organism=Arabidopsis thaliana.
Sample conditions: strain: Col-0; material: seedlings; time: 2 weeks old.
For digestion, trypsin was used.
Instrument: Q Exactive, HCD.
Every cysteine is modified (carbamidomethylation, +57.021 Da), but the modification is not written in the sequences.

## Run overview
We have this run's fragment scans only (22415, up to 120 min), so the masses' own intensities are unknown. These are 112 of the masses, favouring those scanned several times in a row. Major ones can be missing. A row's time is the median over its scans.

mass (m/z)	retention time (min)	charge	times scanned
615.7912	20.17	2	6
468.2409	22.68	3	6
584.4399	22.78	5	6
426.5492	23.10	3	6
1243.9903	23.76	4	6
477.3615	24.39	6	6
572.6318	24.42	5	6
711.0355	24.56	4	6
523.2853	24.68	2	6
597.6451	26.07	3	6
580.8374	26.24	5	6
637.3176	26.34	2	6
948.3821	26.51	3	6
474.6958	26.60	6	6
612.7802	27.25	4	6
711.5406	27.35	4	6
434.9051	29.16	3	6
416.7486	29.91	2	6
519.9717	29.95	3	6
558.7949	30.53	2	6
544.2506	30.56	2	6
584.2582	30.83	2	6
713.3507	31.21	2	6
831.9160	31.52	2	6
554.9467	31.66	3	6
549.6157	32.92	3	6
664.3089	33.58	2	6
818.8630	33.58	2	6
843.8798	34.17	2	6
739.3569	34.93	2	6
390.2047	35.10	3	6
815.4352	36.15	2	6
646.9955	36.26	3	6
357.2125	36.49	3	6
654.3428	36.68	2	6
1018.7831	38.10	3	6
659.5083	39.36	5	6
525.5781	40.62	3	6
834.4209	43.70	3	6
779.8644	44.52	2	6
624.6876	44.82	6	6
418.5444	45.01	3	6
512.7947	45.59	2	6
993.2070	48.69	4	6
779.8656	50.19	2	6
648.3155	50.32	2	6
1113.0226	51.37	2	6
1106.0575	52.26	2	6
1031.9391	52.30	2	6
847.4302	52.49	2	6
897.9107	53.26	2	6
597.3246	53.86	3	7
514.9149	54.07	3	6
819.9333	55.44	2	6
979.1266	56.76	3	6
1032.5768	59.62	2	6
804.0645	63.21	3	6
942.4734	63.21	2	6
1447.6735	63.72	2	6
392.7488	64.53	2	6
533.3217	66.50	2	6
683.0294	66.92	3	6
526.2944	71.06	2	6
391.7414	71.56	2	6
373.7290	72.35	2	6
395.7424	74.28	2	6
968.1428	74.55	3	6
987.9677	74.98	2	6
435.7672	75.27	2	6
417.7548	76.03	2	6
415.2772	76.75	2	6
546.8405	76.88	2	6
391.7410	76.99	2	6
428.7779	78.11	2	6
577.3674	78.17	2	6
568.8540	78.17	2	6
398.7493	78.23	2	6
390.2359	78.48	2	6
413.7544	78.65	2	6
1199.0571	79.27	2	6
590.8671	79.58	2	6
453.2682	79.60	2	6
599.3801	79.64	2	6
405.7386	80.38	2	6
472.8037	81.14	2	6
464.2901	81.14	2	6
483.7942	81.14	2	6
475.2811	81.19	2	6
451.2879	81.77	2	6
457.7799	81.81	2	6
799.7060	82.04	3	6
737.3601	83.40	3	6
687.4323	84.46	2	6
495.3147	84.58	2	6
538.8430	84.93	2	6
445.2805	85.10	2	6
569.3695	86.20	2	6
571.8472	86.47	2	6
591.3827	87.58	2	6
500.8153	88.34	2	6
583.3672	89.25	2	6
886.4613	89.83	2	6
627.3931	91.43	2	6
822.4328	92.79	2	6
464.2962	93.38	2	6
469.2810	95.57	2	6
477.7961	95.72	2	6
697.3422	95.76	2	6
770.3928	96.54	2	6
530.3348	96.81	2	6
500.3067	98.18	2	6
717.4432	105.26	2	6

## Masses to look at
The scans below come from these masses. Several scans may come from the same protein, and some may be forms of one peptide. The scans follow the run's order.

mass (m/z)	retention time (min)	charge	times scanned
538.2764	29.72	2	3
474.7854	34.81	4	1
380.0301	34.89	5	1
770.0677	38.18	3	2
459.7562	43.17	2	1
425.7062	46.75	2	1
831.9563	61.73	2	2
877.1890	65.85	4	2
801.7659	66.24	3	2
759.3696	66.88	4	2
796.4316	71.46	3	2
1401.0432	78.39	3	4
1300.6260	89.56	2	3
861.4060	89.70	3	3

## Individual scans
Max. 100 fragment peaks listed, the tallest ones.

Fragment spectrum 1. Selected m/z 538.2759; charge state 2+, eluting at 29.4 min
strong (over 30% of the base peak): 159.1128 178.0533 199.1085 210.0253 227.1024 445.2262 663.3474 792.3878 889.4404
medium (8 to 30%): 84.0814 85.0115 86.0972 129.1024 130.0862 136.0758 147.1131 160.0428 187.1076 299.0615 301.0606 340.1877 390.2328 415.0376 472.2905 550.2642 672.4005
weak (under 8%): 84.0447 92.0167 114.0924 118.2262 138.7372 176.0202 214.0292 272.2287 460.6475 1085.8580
Interpretation: SVPELCGSVK (prob. 0.99)
Fragment matches: {"445.2262": "y8²⁺", "159.1128": "a2", "663.3474": "y6", "889.4404": "y8", "792.3878": "y7", "227.1024": "internal PE", "199.1085": "internal PE-CO", "84.0814": "immonium K-NH3", "129.1024": "y1-H2O", "86.0972": "immonium L/I", "187.1076": "b2", "147.1131": "y1", "550.2642": "y5", "130.0862": "y1-NH3", "390.2328": "y4", "340.1877": "internal PEL", "84.0447": "immonium E-H2O"}

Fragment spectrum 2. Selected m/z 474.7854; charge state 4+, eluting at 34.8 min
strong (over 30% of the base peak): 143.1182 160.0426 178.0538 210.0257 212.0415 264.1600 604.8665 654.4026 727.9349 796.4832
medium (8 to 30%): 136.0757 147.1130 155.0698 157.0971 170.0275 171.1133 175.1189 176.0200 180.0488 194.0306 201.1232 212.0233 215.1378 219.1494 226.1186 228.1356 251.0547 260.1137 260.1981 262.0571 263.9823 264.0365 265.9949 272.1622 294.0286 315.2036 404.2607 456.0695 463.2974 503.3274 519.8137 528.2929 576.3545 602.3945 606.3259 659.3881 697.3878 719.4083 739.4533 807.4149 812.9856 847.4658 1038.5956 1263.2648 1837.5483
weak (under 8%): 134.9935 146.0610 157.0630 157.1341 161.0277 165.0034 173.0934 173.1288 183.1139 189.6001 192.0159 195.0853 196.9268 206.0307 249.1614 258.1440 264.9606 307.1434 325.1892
Interpretation: VATGLFVGLNKGHVVTKR (prob. 0.99)
Fragment matches: {"604.8665": "y11²⁺", "143.1182": "a2", "796.4832": "y7", "654.4026": "y12²⁺", "727.9349": "y13²⁺", "272.1622": "b3", "171.1133": "b2", "175.1189": "y1", "602.3945": "y5", "719.4083": "y13-NH3²⁺", "519.8137": "y9²⁺", "812.9856": "y15²⁺", "739.4533": "y6", "503.3274": "y4", "576.3545": "y10²⁺", "404.2607": "y3"}

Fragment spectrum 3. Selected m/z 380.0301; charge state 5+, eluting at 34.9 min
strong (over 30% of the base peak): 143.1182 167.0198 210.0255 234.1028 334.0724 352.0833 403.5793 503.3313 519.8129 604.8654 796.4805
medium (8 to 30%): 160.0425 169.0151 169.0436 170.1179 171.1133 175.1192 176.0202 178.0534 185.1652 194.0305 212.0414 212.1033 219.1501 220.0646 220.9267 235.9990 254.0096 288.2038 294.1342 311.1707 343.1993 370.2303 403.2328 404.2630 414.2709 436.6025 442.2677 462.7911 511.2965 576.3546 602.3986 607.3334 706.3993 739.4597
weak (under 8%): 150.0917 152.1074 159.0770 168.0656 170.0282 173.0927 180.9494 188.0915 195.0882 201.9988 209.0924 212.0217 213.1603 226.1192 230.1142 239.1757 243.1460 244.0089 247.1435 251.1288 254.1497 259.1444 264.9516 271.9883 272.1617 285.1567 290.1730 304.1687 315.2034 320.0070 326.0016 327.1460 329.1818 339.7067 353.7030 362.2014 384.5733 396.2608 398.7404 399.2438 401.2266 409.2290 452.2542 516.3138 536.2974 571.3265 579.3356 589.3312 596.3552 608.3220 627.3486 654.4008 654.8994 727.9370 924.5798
The same neutral mass as scan 2, at another charge and at about the same time. Recurring here: that scan's y5, y6, y7, y9²⁺, y10²⁺, y11²⁺, y12²⁺ and y13²⁺.
Interpretation: VATGLFVGLNKGHVVTKR (prob. 0.99)
Fragment matches: {"604.8654": "y11²⁺", "503.3313": "y4", "796.4805": "y7", "143.1182": "a2", "519.8129": "y9²⁺", "403.5793": "y11³⁺", "602.3986": "y5", "404.2630": "y3", "175.1192": "y1", "462.7911": "y8²⁺", "436.6025": "y12³⁺", "739.4597": "y6", "171.1133": "b2", "311.1707": "b4-H2O", "370.2303": "y6²⁺", "343.1993": "internal ATGL", "511.2965": "y9-NH3²⁺", "414.2709": "a5", "576.3546": "y10²⁺", "442.2677": "b5", "212.1033": "internal ATG-H2O", "654.8994": "y12²⁺ isotope", "272.1617": "b3", "329.1818": "b4", "654.4008": "y12²⁺", "579.3356": "b12²⁺", "304.1687": "internal FVG", "924.5798": "y8", "596.3552": "y11-NH3²⁺", "727.9370": "y13²⁺", "399.2438": "y7²⁺ isotope", "398.7404": "y7²⁺", "571.3265": "b6-H2O", "384.5733": "y10³⁺", "285.1567": "internal GLN", "254.1497": "b3-H2O", "230.1142": "internal ATG", "589.3312": "b6"}

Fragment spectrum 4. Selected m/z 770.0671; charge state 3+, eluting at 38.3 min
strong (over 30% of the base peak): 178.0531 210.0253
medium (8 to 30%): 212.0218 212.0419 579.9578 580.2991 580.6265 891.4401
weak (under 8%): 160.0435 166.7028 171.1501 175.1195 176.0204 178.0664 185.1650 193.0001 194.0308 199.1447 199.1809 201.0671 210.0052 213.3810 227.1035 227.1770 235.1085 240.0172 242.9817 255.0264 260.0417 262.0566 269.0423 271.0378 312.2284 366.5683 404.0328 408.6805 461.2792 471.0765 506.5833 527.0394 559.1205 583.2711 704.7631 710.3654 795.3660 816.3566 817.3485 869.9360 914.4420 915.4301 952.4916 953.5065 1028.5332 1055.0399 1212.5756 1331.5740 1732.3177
Interpretation: not identified

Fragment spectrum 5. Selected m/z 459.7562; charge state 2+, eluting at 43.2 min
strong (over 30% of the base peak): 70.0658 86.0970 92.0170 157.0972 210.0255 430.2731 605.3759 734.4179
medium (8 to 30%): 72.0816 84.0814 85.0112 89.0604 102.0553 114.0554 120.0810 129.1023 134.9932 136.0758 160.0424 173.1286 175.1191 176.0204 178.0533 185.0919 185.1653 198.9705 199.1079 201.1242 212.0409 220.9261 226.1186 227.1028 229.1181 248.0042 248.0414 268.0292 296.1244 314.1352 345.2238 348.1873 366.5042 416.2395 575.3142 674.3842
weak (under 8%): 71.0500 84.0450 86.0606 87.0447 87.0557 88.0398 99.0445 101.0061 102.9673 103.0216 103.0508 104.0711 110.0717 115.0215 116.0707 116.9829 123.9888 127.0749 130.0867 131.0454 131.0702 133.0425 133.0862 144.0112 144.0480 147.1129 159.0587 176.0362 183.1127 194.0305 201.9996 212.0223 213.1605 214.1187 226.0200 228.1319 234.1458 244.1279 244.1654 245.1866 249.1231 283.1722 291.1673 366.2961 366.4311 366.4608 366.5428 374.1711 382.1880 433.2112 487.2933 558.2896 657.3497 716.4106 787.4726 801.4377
Interpretation: SPEFLGLR (prob. 0.95)
Fragment matches: {"86.0970": "immonium L/I", "70.0658": "immonium P", "605.3759": "y5", "157.0972": "a2", "734.4179": "y6", "416.2395": "y7²⁺", "345.2238": "y3", "185.0919": "b2", "175.1191": "y1", "120.0810": "immonium F", "102.0553": "immonium E", "314.1352": "b3", "296.1244": "b3-H2O", "84.0450": "immonium E-H2O", "374.1711": "internal PEF", "716.4106": "y6-H2O"}

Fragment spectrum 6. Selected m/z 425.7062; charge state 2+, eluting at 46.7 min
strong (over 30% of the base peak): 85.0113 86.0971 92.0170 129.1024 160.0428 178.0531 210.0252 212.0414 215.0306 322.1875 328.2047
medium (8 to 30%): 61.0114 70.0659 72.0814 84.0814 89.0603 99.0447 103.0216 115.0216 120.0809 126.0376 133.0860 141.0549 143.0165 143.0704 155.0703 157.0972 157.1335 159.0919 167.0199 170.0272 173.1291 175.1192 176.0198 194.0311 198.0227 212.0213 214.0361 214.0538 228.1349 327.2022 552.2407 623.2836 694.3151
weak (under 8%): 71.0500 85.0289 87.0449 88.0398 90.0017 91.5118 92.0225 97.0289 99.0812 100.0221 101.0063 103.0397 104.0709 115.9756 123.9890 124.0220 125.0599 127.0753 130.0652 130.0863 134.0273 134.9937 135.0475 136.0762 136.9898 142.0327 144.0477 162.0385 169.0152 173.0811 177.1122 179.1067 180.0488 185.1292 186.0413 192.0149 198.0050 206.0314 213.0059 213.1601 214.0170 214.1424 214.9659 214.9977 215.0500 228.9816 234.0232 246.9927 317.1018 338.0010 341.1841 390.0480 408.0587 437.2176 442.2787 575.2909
Interpretation: not identified

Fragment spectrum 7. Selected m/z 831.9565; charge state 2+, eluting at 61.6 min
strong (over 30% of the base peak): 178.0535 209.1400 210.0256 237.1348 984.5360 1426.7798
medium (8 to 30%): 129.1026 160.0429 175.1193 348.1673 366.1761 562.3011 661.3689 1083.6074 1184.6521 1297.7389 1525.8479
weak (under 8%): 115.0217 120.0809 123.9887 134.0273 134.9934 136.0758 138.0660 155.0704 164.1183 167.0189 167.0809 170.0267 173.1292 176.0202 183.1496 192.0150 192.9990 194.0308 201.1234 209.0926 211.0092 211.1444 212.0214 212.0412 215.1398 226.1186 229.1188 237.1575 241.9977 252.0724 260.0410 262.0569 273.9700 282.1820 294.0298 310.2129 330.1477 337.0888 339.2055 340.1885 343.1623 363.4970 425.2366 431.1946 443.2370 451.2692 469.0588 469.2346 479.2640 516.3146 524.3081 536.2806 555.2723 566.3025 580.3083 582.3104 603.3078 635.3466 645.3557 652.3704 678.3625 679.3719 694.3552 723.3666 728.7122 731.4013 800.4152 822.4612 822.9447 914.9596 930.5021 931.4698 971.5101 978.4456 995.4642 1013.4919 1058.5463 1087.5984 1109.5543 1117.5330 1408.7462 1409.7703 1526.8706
Interpretation: HVELTVPLEELIDR (prob. 0.99)
Fragment matches: {"1426.7798": "y12", "984.5360": "y8", "209.1400": "a2", "237.1348": "b2", "1184.6521": "y10", "348.1673": "b3-H2O", "1297.7389": "y11", "175.1193": "y1", "1083.6074": "y9", "562.3011": "b5-H2O", "366.1761": "b3", "1525.8479": "y13", "661.3689": "b6-H2O", "679.3719": "b6", "479.2640": "b4", "580.3083": "b5", "645.3557": "y5", "211.1444": "internal PL", "229.1188": "internal VE", "183.1496": "internal PL-CO", "173.1292": "internal TV-CO", "201.1234": "internal TV", "516.3146": "y4", "451.2692": "a4", "582.3104": "internal PLEEL", "822.9447": "prec-H2O²⁺", "310.2129": "internal VPL", "215.1398": "internal LT", "340.1885": "internal PLE"}

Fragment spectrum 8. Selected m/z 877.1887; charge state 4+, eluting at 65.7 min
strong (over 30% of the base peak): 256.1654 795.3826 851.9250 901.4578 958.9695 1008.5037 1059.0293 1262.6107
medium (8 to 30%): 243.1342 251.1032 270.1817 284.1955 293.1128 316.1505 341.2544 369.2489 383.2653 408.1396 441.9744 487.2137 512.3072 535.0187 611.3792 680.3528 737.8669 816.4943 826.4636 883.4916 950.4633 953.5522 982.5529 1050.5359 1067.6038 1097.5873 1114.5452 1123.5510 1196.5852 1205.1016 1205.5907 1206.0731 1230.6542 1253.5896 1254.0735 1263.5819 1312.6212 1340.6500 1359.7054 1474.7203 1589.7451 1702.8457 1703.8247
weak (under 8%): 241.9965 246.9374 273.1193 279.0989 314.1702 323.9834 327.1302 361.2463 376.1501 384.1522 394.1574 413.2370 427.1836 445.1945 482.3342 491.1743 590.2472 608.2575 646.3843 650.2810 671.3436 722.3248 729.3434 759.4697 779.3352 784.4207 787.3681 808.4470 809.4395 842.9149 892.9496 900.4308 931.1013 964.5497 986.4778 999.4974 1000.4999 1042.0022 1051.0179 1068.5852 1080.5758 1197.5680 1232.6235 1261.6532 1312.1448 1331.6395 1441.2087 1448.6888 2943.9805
Interpretation: VVGILESQGVDYETVDVLDDEYNHGLRETLK (prob. 0.99)
Fragment matches: {"958.9695": "y16²⁺", "851.9250": "y14²⁺", "1059.0293": "y18²⁺", "901.4578": "y15²⁺", "1008.5037": "y17²⁺", "795.3826": "y13²⁺", "1262.6107": "y21²⁺", "256.1654": "b3", "1123.5510": "y19²⁺", "1097.5873": "b11", "816.4943": "y7", "737.8669": "y12²⁺", "341.2544": "a4", "883.4916": "b9", "1340.6500": "y23²⁺", "251.1032": "internal DY-CO", "369.2489": "b4", "680.3528": "y11²⁺", "953.5522": "y8", "1474.7203": "y12", "611.3792": "b6", "1050.5359": "y18-NH3²⁺", "1254.0735": "y21-NH3²⁺", "1589.7451": "y13", "1067.6038": "y9", "383.2653": "internal VGIL", "1205.1016": "y20²⁺", "950.4633": "y16-NH3²⁺", "982.5529": "b10", "316.1505": "internal TVD", "1114.5452": "y19-H2O²⁺", "1359.7054": "y11", "826.4636": "b8", "1230.6542": "y10", "1253.5896": "y21-H2O²⁺", "1702.8457": "y14", "1703.8247": "y30²⁺", "408.1396": "internal DYE", "1196.5852": "y20-NH3²⁺", "243.1342": "internal LE", "293.1128": "internal YE", "270.1817": "internal VGI", "284.1955": "internal GIL", "1331.6395": "y23-H2O²⁺", "646.3843": "y5", "729.3434": "y12-NH3²⁺", "273.1193": "internal SQG", "892.9496": "y15-NH3²⁺", "482.3342": "b5", "842.9149": "y14-H2O²⁺", "808.4470": "b8-H2O", "1312.1448": "y22²⁺", "1080.5758": "b11-NH3", "671.3436": "y11-H2O²⁺", "279.0989": "internal DY", "413.2370": "internal GILE", "314.1702": "internal VDV", "759.4697": "y6", "999.4974": "y17-H2O²⁺", "361.2463": "y3", "809.4395": "b8-NH3", "445.1945": "internal ETVD", "964.5497": "b10-H2O"}

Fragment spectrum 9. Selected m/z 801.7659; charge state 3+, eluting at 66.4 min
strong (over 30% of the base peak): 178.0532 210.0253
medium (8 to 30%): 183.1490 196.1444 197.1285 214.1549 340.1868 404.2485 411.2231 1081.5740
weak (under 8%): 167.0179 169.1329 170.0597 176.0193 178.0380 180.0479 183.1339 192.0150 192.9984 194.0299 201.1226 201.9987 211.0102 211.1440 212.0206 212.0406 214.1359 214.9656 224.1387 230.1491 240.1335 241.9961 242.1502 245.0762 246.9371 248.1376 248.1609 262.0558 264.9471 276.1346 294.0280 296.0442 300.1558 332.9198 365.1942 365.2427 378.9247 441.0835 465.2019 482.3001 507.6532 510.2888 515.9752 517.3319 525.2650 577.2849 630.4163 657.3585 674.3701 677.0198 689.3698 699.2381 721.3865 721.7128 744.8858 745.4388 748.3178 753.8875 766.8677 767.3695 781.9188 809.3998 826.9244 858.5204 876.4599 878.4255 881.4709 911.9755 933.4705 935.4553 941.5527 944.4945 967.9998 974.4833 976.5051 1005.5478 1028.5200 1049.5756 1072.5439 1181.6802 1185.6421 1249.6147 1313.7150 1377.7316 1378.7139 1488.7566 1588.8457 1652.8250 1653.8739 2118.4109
Interpretation: QIPIEAVFQKDEM[Oxidation]IDIIGVTK (prob. 0.99)
Fragment matches: {"214.1549": "a2", "411.2231": "internal PIEA", "1081.5740": "y19²⁺", "340.1868": "internal PIE", "404.2485": "y4", "248.1609": "y2", "1049.5756": "y19-CH4SO²⁺", "242.1502": "b2", "1377.7316": "y12", "510.2888": "internal PIEAV", "976.5051": "y17²⁺", "826.9244": "y14²⁺", "517.3319": "y5", "1249.6147": "y11", "224.1387": "b2-H2O", "911.9755": "y16²⁺", "1588.8457": "y14-CH4SO", "1652.8250": "y14", "657.3585": "internal PIEAVF", "967.9998": "y17-NH3²⁺", "630.4163": "y6", "745.4388": "y7", "1488.7566": "y13-NH3", "876.4599": "y15²⁺", "1005.5478": "y9", "689.3698": "y12²⁺", "878.4255": "b15-H2O²⁺", "881.4709": "b8-NH3", "935.4553": "b16-NH3²⁺", "858.5204": "y8", "230.1491": "y2-H2O", "744.8858": "y13-NH3²⁺", "300.1558": "internal EAV", "721.3865": "y19³⁺"}

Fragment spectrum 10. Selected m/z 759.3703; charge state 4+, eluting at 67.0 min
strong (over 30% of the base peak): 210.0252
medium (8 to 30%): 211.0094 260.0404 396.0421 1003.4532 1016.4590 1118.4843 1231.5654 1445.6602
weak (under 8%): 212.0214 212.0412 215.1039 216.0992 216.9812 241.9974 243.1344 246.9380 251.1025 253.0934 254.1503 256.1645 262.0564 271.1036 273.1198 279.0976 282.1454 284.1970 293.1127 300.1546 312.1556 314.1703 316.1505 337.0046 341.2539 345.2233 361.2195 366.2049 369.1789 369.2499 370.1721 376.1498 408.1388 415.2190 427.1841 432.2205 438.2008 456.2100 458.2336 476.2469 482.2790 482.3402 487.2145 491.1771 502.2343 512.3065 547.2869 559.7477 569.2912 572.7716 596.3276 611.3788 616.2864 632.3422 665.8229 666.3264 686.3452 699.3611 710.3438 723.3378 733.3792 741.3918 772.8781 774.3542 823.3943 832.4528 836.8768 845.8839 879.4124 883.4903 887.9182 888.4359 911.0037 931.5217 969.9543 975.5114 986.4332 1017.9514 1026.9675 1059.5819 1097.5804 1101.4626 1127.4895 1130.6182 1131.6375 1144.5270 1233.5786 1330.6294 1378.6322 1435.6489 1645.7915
Relative to scan 8, the neutral mass is about 471.27 Da lighter. Shared peaks include scan 8's b3, b4, b5, b6, b9 and b11. Moved by the same mass: that scan's y7 to 345.2233 (y3 here), y8 to 482.2790 (y4 here), y9 to 596.3276 (y5 here), y11 to 888.4359 (y7 here), y12 to 1003.4532 (y8 here).
Interpretation: VVGILESQGVDYETVDVLDDEYNHGLR (prob. 0.99)
Fragment matches: {"1231.5654": "y10", "1118.4843": "y9", "1003.4532": "y8", "1445.6602": "y12", "723.3378": "y12²⁺", "616.2864": "y10²⁺", "823.3943": "y14²⁺", "888.4359": "y7", "256.1645": "b3", "345.2233": "y3", "1330.6294": "y11", "887.9182": "y15²⁺", "1097.5804": "b11", "316.1505": "internal TVD", "883.4903": "b9", "482.2790": "y4", "502.2343": "y8²⁺", "666.3264": "y11²⁺ isotope", "596.3276": "y5", "369.2499": "b4", "341.2539": "a4", "1026.9675": "y17²⁺", "1017.9514": "y17-H2O²⁺", "879.4124": "y15-NH3²⁺", "772.8781": "y13²⁺", "665.8229": "y11²⁺", "559.7477": "y9²⁺", "408.1388": "internal DYE", "415.2190": "internal TVDV", "1645.7915": "y14", "314.1703": "internal VDV", "284.1970": "internal GIL", "482.3402": "b5", "611.3788": "b6", "1101.4626": "y9-NH3", "273.1198": "internal SQG", "986.4332": "y8-NH3"}

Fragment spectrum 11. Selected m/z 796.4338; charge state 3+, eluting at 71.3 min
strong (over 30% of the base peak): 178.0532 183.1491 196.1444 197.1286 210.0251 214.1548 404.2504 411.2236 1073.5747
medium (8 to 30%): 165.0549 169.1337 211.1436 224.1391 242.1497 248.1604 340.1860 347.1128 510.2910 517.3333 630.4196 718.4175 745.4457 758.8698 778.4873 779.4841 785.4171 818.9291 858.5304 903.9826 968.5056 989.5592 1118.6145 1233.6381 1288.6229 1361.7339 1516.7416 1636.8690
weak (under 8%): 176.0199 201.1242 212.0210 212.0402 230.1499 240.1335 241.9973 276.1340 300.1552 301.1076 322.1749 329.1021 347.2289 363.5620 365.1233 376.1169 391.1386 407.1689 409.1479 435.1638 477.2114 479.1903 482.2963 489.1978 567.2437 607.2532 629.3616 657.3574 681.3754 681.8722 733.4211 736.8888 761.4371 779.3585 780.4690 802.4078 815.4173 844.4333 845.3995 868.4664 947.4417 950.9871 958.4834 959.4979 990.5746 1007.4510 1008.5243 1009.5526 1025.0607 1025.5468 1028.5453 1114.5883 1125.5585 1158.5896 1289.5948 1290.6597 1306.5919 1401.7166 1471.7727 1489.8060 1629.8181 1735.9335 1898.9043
Compared with scan 9, this peptide measures about 16.00 Da lighter. The peaks in common include that scan's b2, y2, y4, y5, y6, y7 and y8. Moved by the same mass, divided by the ion's charge: scan 9's y9 to 989.5592, y11 to 1233.6381, y12 to 1361.7339, y12²⁺ to 681.3754, y14²⁺ to 818.9291.
Interpretation: QIPIEAVFQKDEMIDIIGVTK (prob. 0.99)
Fragment matches: {"214.1548": "a2", "1073.5747": "y19²⁺", "411.2236": "internal PIEA", "183.1491": "internal IP-CO", "404.2504": "y4", "340.1860": "internal PIE", "968.5056": "y17²⁺", "745.4457": "y7", "248.1604": "y2", "1233.6381": "y11", "242.1497": "b2", "1361.7339": "y12", "211.1436": "internal IP", "510.2910": "internal PIEAV", "1636.8690": "y14", "517.3333": "y5", "630.4196": "y6", "224.1391": "b2-H2O", "858.5304": "y8", "818.9291": "y14²⁺", "989.5592": "y9", "903.9826": "y16²⁺", "1118.6145": "y10", "657.3574": "internal PIEAVF", "959.4979": "y17-H2O²⁺", "868.4664": "y15²⁺", "1025.0607": "y18²⁺", "347.2289": "y3", "230.1499": "y2-H2O", "1489.8060": "y13", "276.1340": "internal FQ", "322.1749": "b3-NH3", "300.1552": "internal EAV", "733.4211": "b7-H2O", "1735.9335": "y15", "1471.7727": "y13-H2O", "376.1169": "internal DEM", "681.3754": "y12²⁺", "201.1242": "internal VT", "489.1978": "internal DEMI", "736.8888": "y13-NH3²⁺"}

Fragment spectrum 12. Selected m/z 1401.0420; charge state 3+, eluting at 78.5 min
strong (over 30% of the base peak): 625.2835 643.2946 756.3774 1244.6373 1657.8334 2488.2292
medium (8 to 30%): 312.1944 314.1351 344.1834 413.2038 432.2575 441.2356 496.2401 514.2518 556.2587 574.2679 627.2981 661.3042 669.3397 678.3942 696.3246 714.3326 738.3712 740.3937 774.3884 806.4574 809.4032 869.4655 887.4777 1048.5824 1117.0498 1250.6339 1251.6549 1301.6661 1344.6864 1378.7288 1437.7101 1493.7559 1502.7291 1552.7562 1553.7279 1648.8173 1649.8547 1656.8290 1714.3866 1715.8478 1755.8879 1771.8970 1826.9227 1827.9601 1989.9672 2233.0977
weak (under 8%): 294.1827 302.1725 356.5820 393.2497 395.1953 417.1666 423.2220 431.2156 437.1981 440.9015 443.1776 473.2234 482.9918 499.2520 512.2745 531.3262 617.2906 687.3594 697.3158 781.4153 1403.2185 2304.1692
Interpretation: SLTETELLPITEADSIPSASGVYAVYDKSDELQFVGISR (prob. 0.99)
Fragment matches: {"1657.8334": "y31²⁺", "2488.2292": "y23", "1244.6373": "y23²⁺", "643.2946": "b6-H2O", "756.3774": "b7-H2O", "774.3884": "b7", "1378.7288": "y12", "869.4655": "b8-H2O", "627.2981": "internal PITEAD", "1048.5824": "y9", "738.3712": "y13-H2O²⁺", "1344.6864": "y25²⁺", "432.2575": "y4", "1656.8290": "y14", "1493.7559": "y13", "1755.8879": "y15", "413.2038": "b4-H2O", "2233.0977": "y20", "661.3042": "b6", "1552.7562": "y29²⁺", "1714.3866": "y32²⁺", "1989.9672": "y17", "514.2518": "b5-H2O", "1250.6339": "y11", "887.4777": "b8", "344.1834": "internal LTE", "678.3942": "y6", "441.2356": "internal PITE", "1826.9227": "y16", "1437.7101": "y27²⁺", "1648.8173": "y31-H2O²⁺", "312.1944": "internal PIT", "806.4574": "y7", "1117.0498": "y20²⁺", "294.1827": "internal PIT-H2O", "2304.1692": "y21", "302.1725": "b3", "512.2745": "internal PITEA", "531.3262": "y5", "473.2234": "internal ETEL", "499.2520": "internal PSASGV", "431.2156": "b4"}

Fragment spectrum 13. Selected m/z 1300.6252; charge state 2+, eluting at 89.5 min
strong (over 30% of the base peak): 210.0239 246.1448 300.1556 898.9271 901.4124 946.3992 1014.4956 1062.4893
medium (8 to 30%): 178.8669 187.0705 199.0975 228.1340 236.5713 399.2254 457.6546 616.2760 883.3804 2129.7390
Interpretation: GELVGGCDILTSM[Oxidation]YENGELANILN selected as M+2 (prob. 0.60); GELVGGCDILTSM[Oxidation]YEN[Deamidated]GELANILN selected as M+1 (prob. 0.20); GELVGGCDILTSM[Oxidation]YENGELAN[Deamidated]ILN selected as M+1 (prob. 0.05)
Deamidation and a 13C precursor both add about 1 Da.
Fragment matches, taking the likeliest candidate: {"300.1556": "b3", "1014.4956": "b10", "901.4124": "b9", "246.1448": "y2", "399.2254": "b4", "187.0705": "b2", "228.1340": "y2-H2O"}

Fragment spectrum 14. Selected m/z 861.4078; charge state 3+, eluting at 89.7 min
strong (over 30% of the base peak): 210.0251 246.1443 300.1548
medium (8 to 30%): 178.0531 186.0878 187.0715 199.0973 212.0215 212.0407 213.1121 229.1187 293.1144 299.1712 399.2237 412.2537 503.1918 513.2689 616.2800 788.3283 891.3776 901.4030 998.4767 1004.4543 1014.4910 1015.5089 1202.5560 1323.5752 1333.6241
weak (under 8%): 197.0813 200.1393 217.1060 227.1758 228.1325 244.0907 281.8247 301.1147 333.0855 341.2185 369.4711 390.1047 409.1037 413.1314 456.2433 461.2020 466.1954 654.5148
Interpretation: GELVGGCDILTSMYENGELANILN (prob. 0.90)
Fragment matches: {"300.1548": "b3", "246.1443": "y2", "187.0715": "b2", "901.4030": "b9", "399.2237": "b4", "1202.5560": "b12", "299.1712": "internal LAN", "513.2689": "b6", "1014.4910": "b10", "229.1187": "y2-NH3", "412.2537": "internal LANI", "1333.6241": "b13", "788.3283": "b8", "341.2185": "y3-H2O", "456.2433": "b5", "333.0855": "internal GCD", "228.1325": "y2-H2O", "301.1147": "internal ENG", "390.1047": "internal GGCD"}

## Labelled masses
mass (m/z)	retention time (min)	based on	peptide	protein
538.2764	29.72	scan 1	SVPELCGSVK	GRXS16
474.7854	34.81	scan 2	VATGLFVGLNKGHVVTKR	RPL36C
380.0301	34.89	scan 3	VATGLFVGLNKGHVVTKR	RPL36C
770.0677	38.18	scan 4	unlabelled	-
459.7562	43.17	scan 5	SPEFLGLR	SBT1.5
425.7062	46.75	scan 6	unlabelled	-
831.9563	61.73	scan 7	HVELTVPLEELIDR	GRXS16
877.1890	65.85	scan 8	VVGILESQGVDYETVDVLDDEYNHGLRETLK	GRXS16
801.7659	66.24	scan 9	QIPIEAVFQKDEM[Oxidation]IDIIGVTK	ARP1
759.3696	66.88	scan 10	VVGILESQGVDYETVDVLDDEYNHGLR	GRXS16
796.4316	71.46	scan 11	QIPIEAVFQKDEMIDIIGVTK	ARP1
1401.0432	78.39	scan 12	SLTETELLPITEADSIPSASGVYAVYDKSDELQFVGISR	GRXS16
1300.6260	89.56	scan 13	GELVGGCDILTSM[Oxidation]YENGELANILN selected as M+2 (uncertain)	GRXS16
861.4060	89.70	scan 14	GELVGGCDILTSMYENGELANILN	GRXS16

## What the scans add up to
- Scans 1, 7, 8, 10, 12, 13 and 14: 6 peptides of Bifunctional monothiol glutaredoxin-S16, chloroplastic (GRXS16, Q8H7F6). These scans cover residues 68-106, 118-127, 186-199, 225-255 and 270-293 of its 293 residues.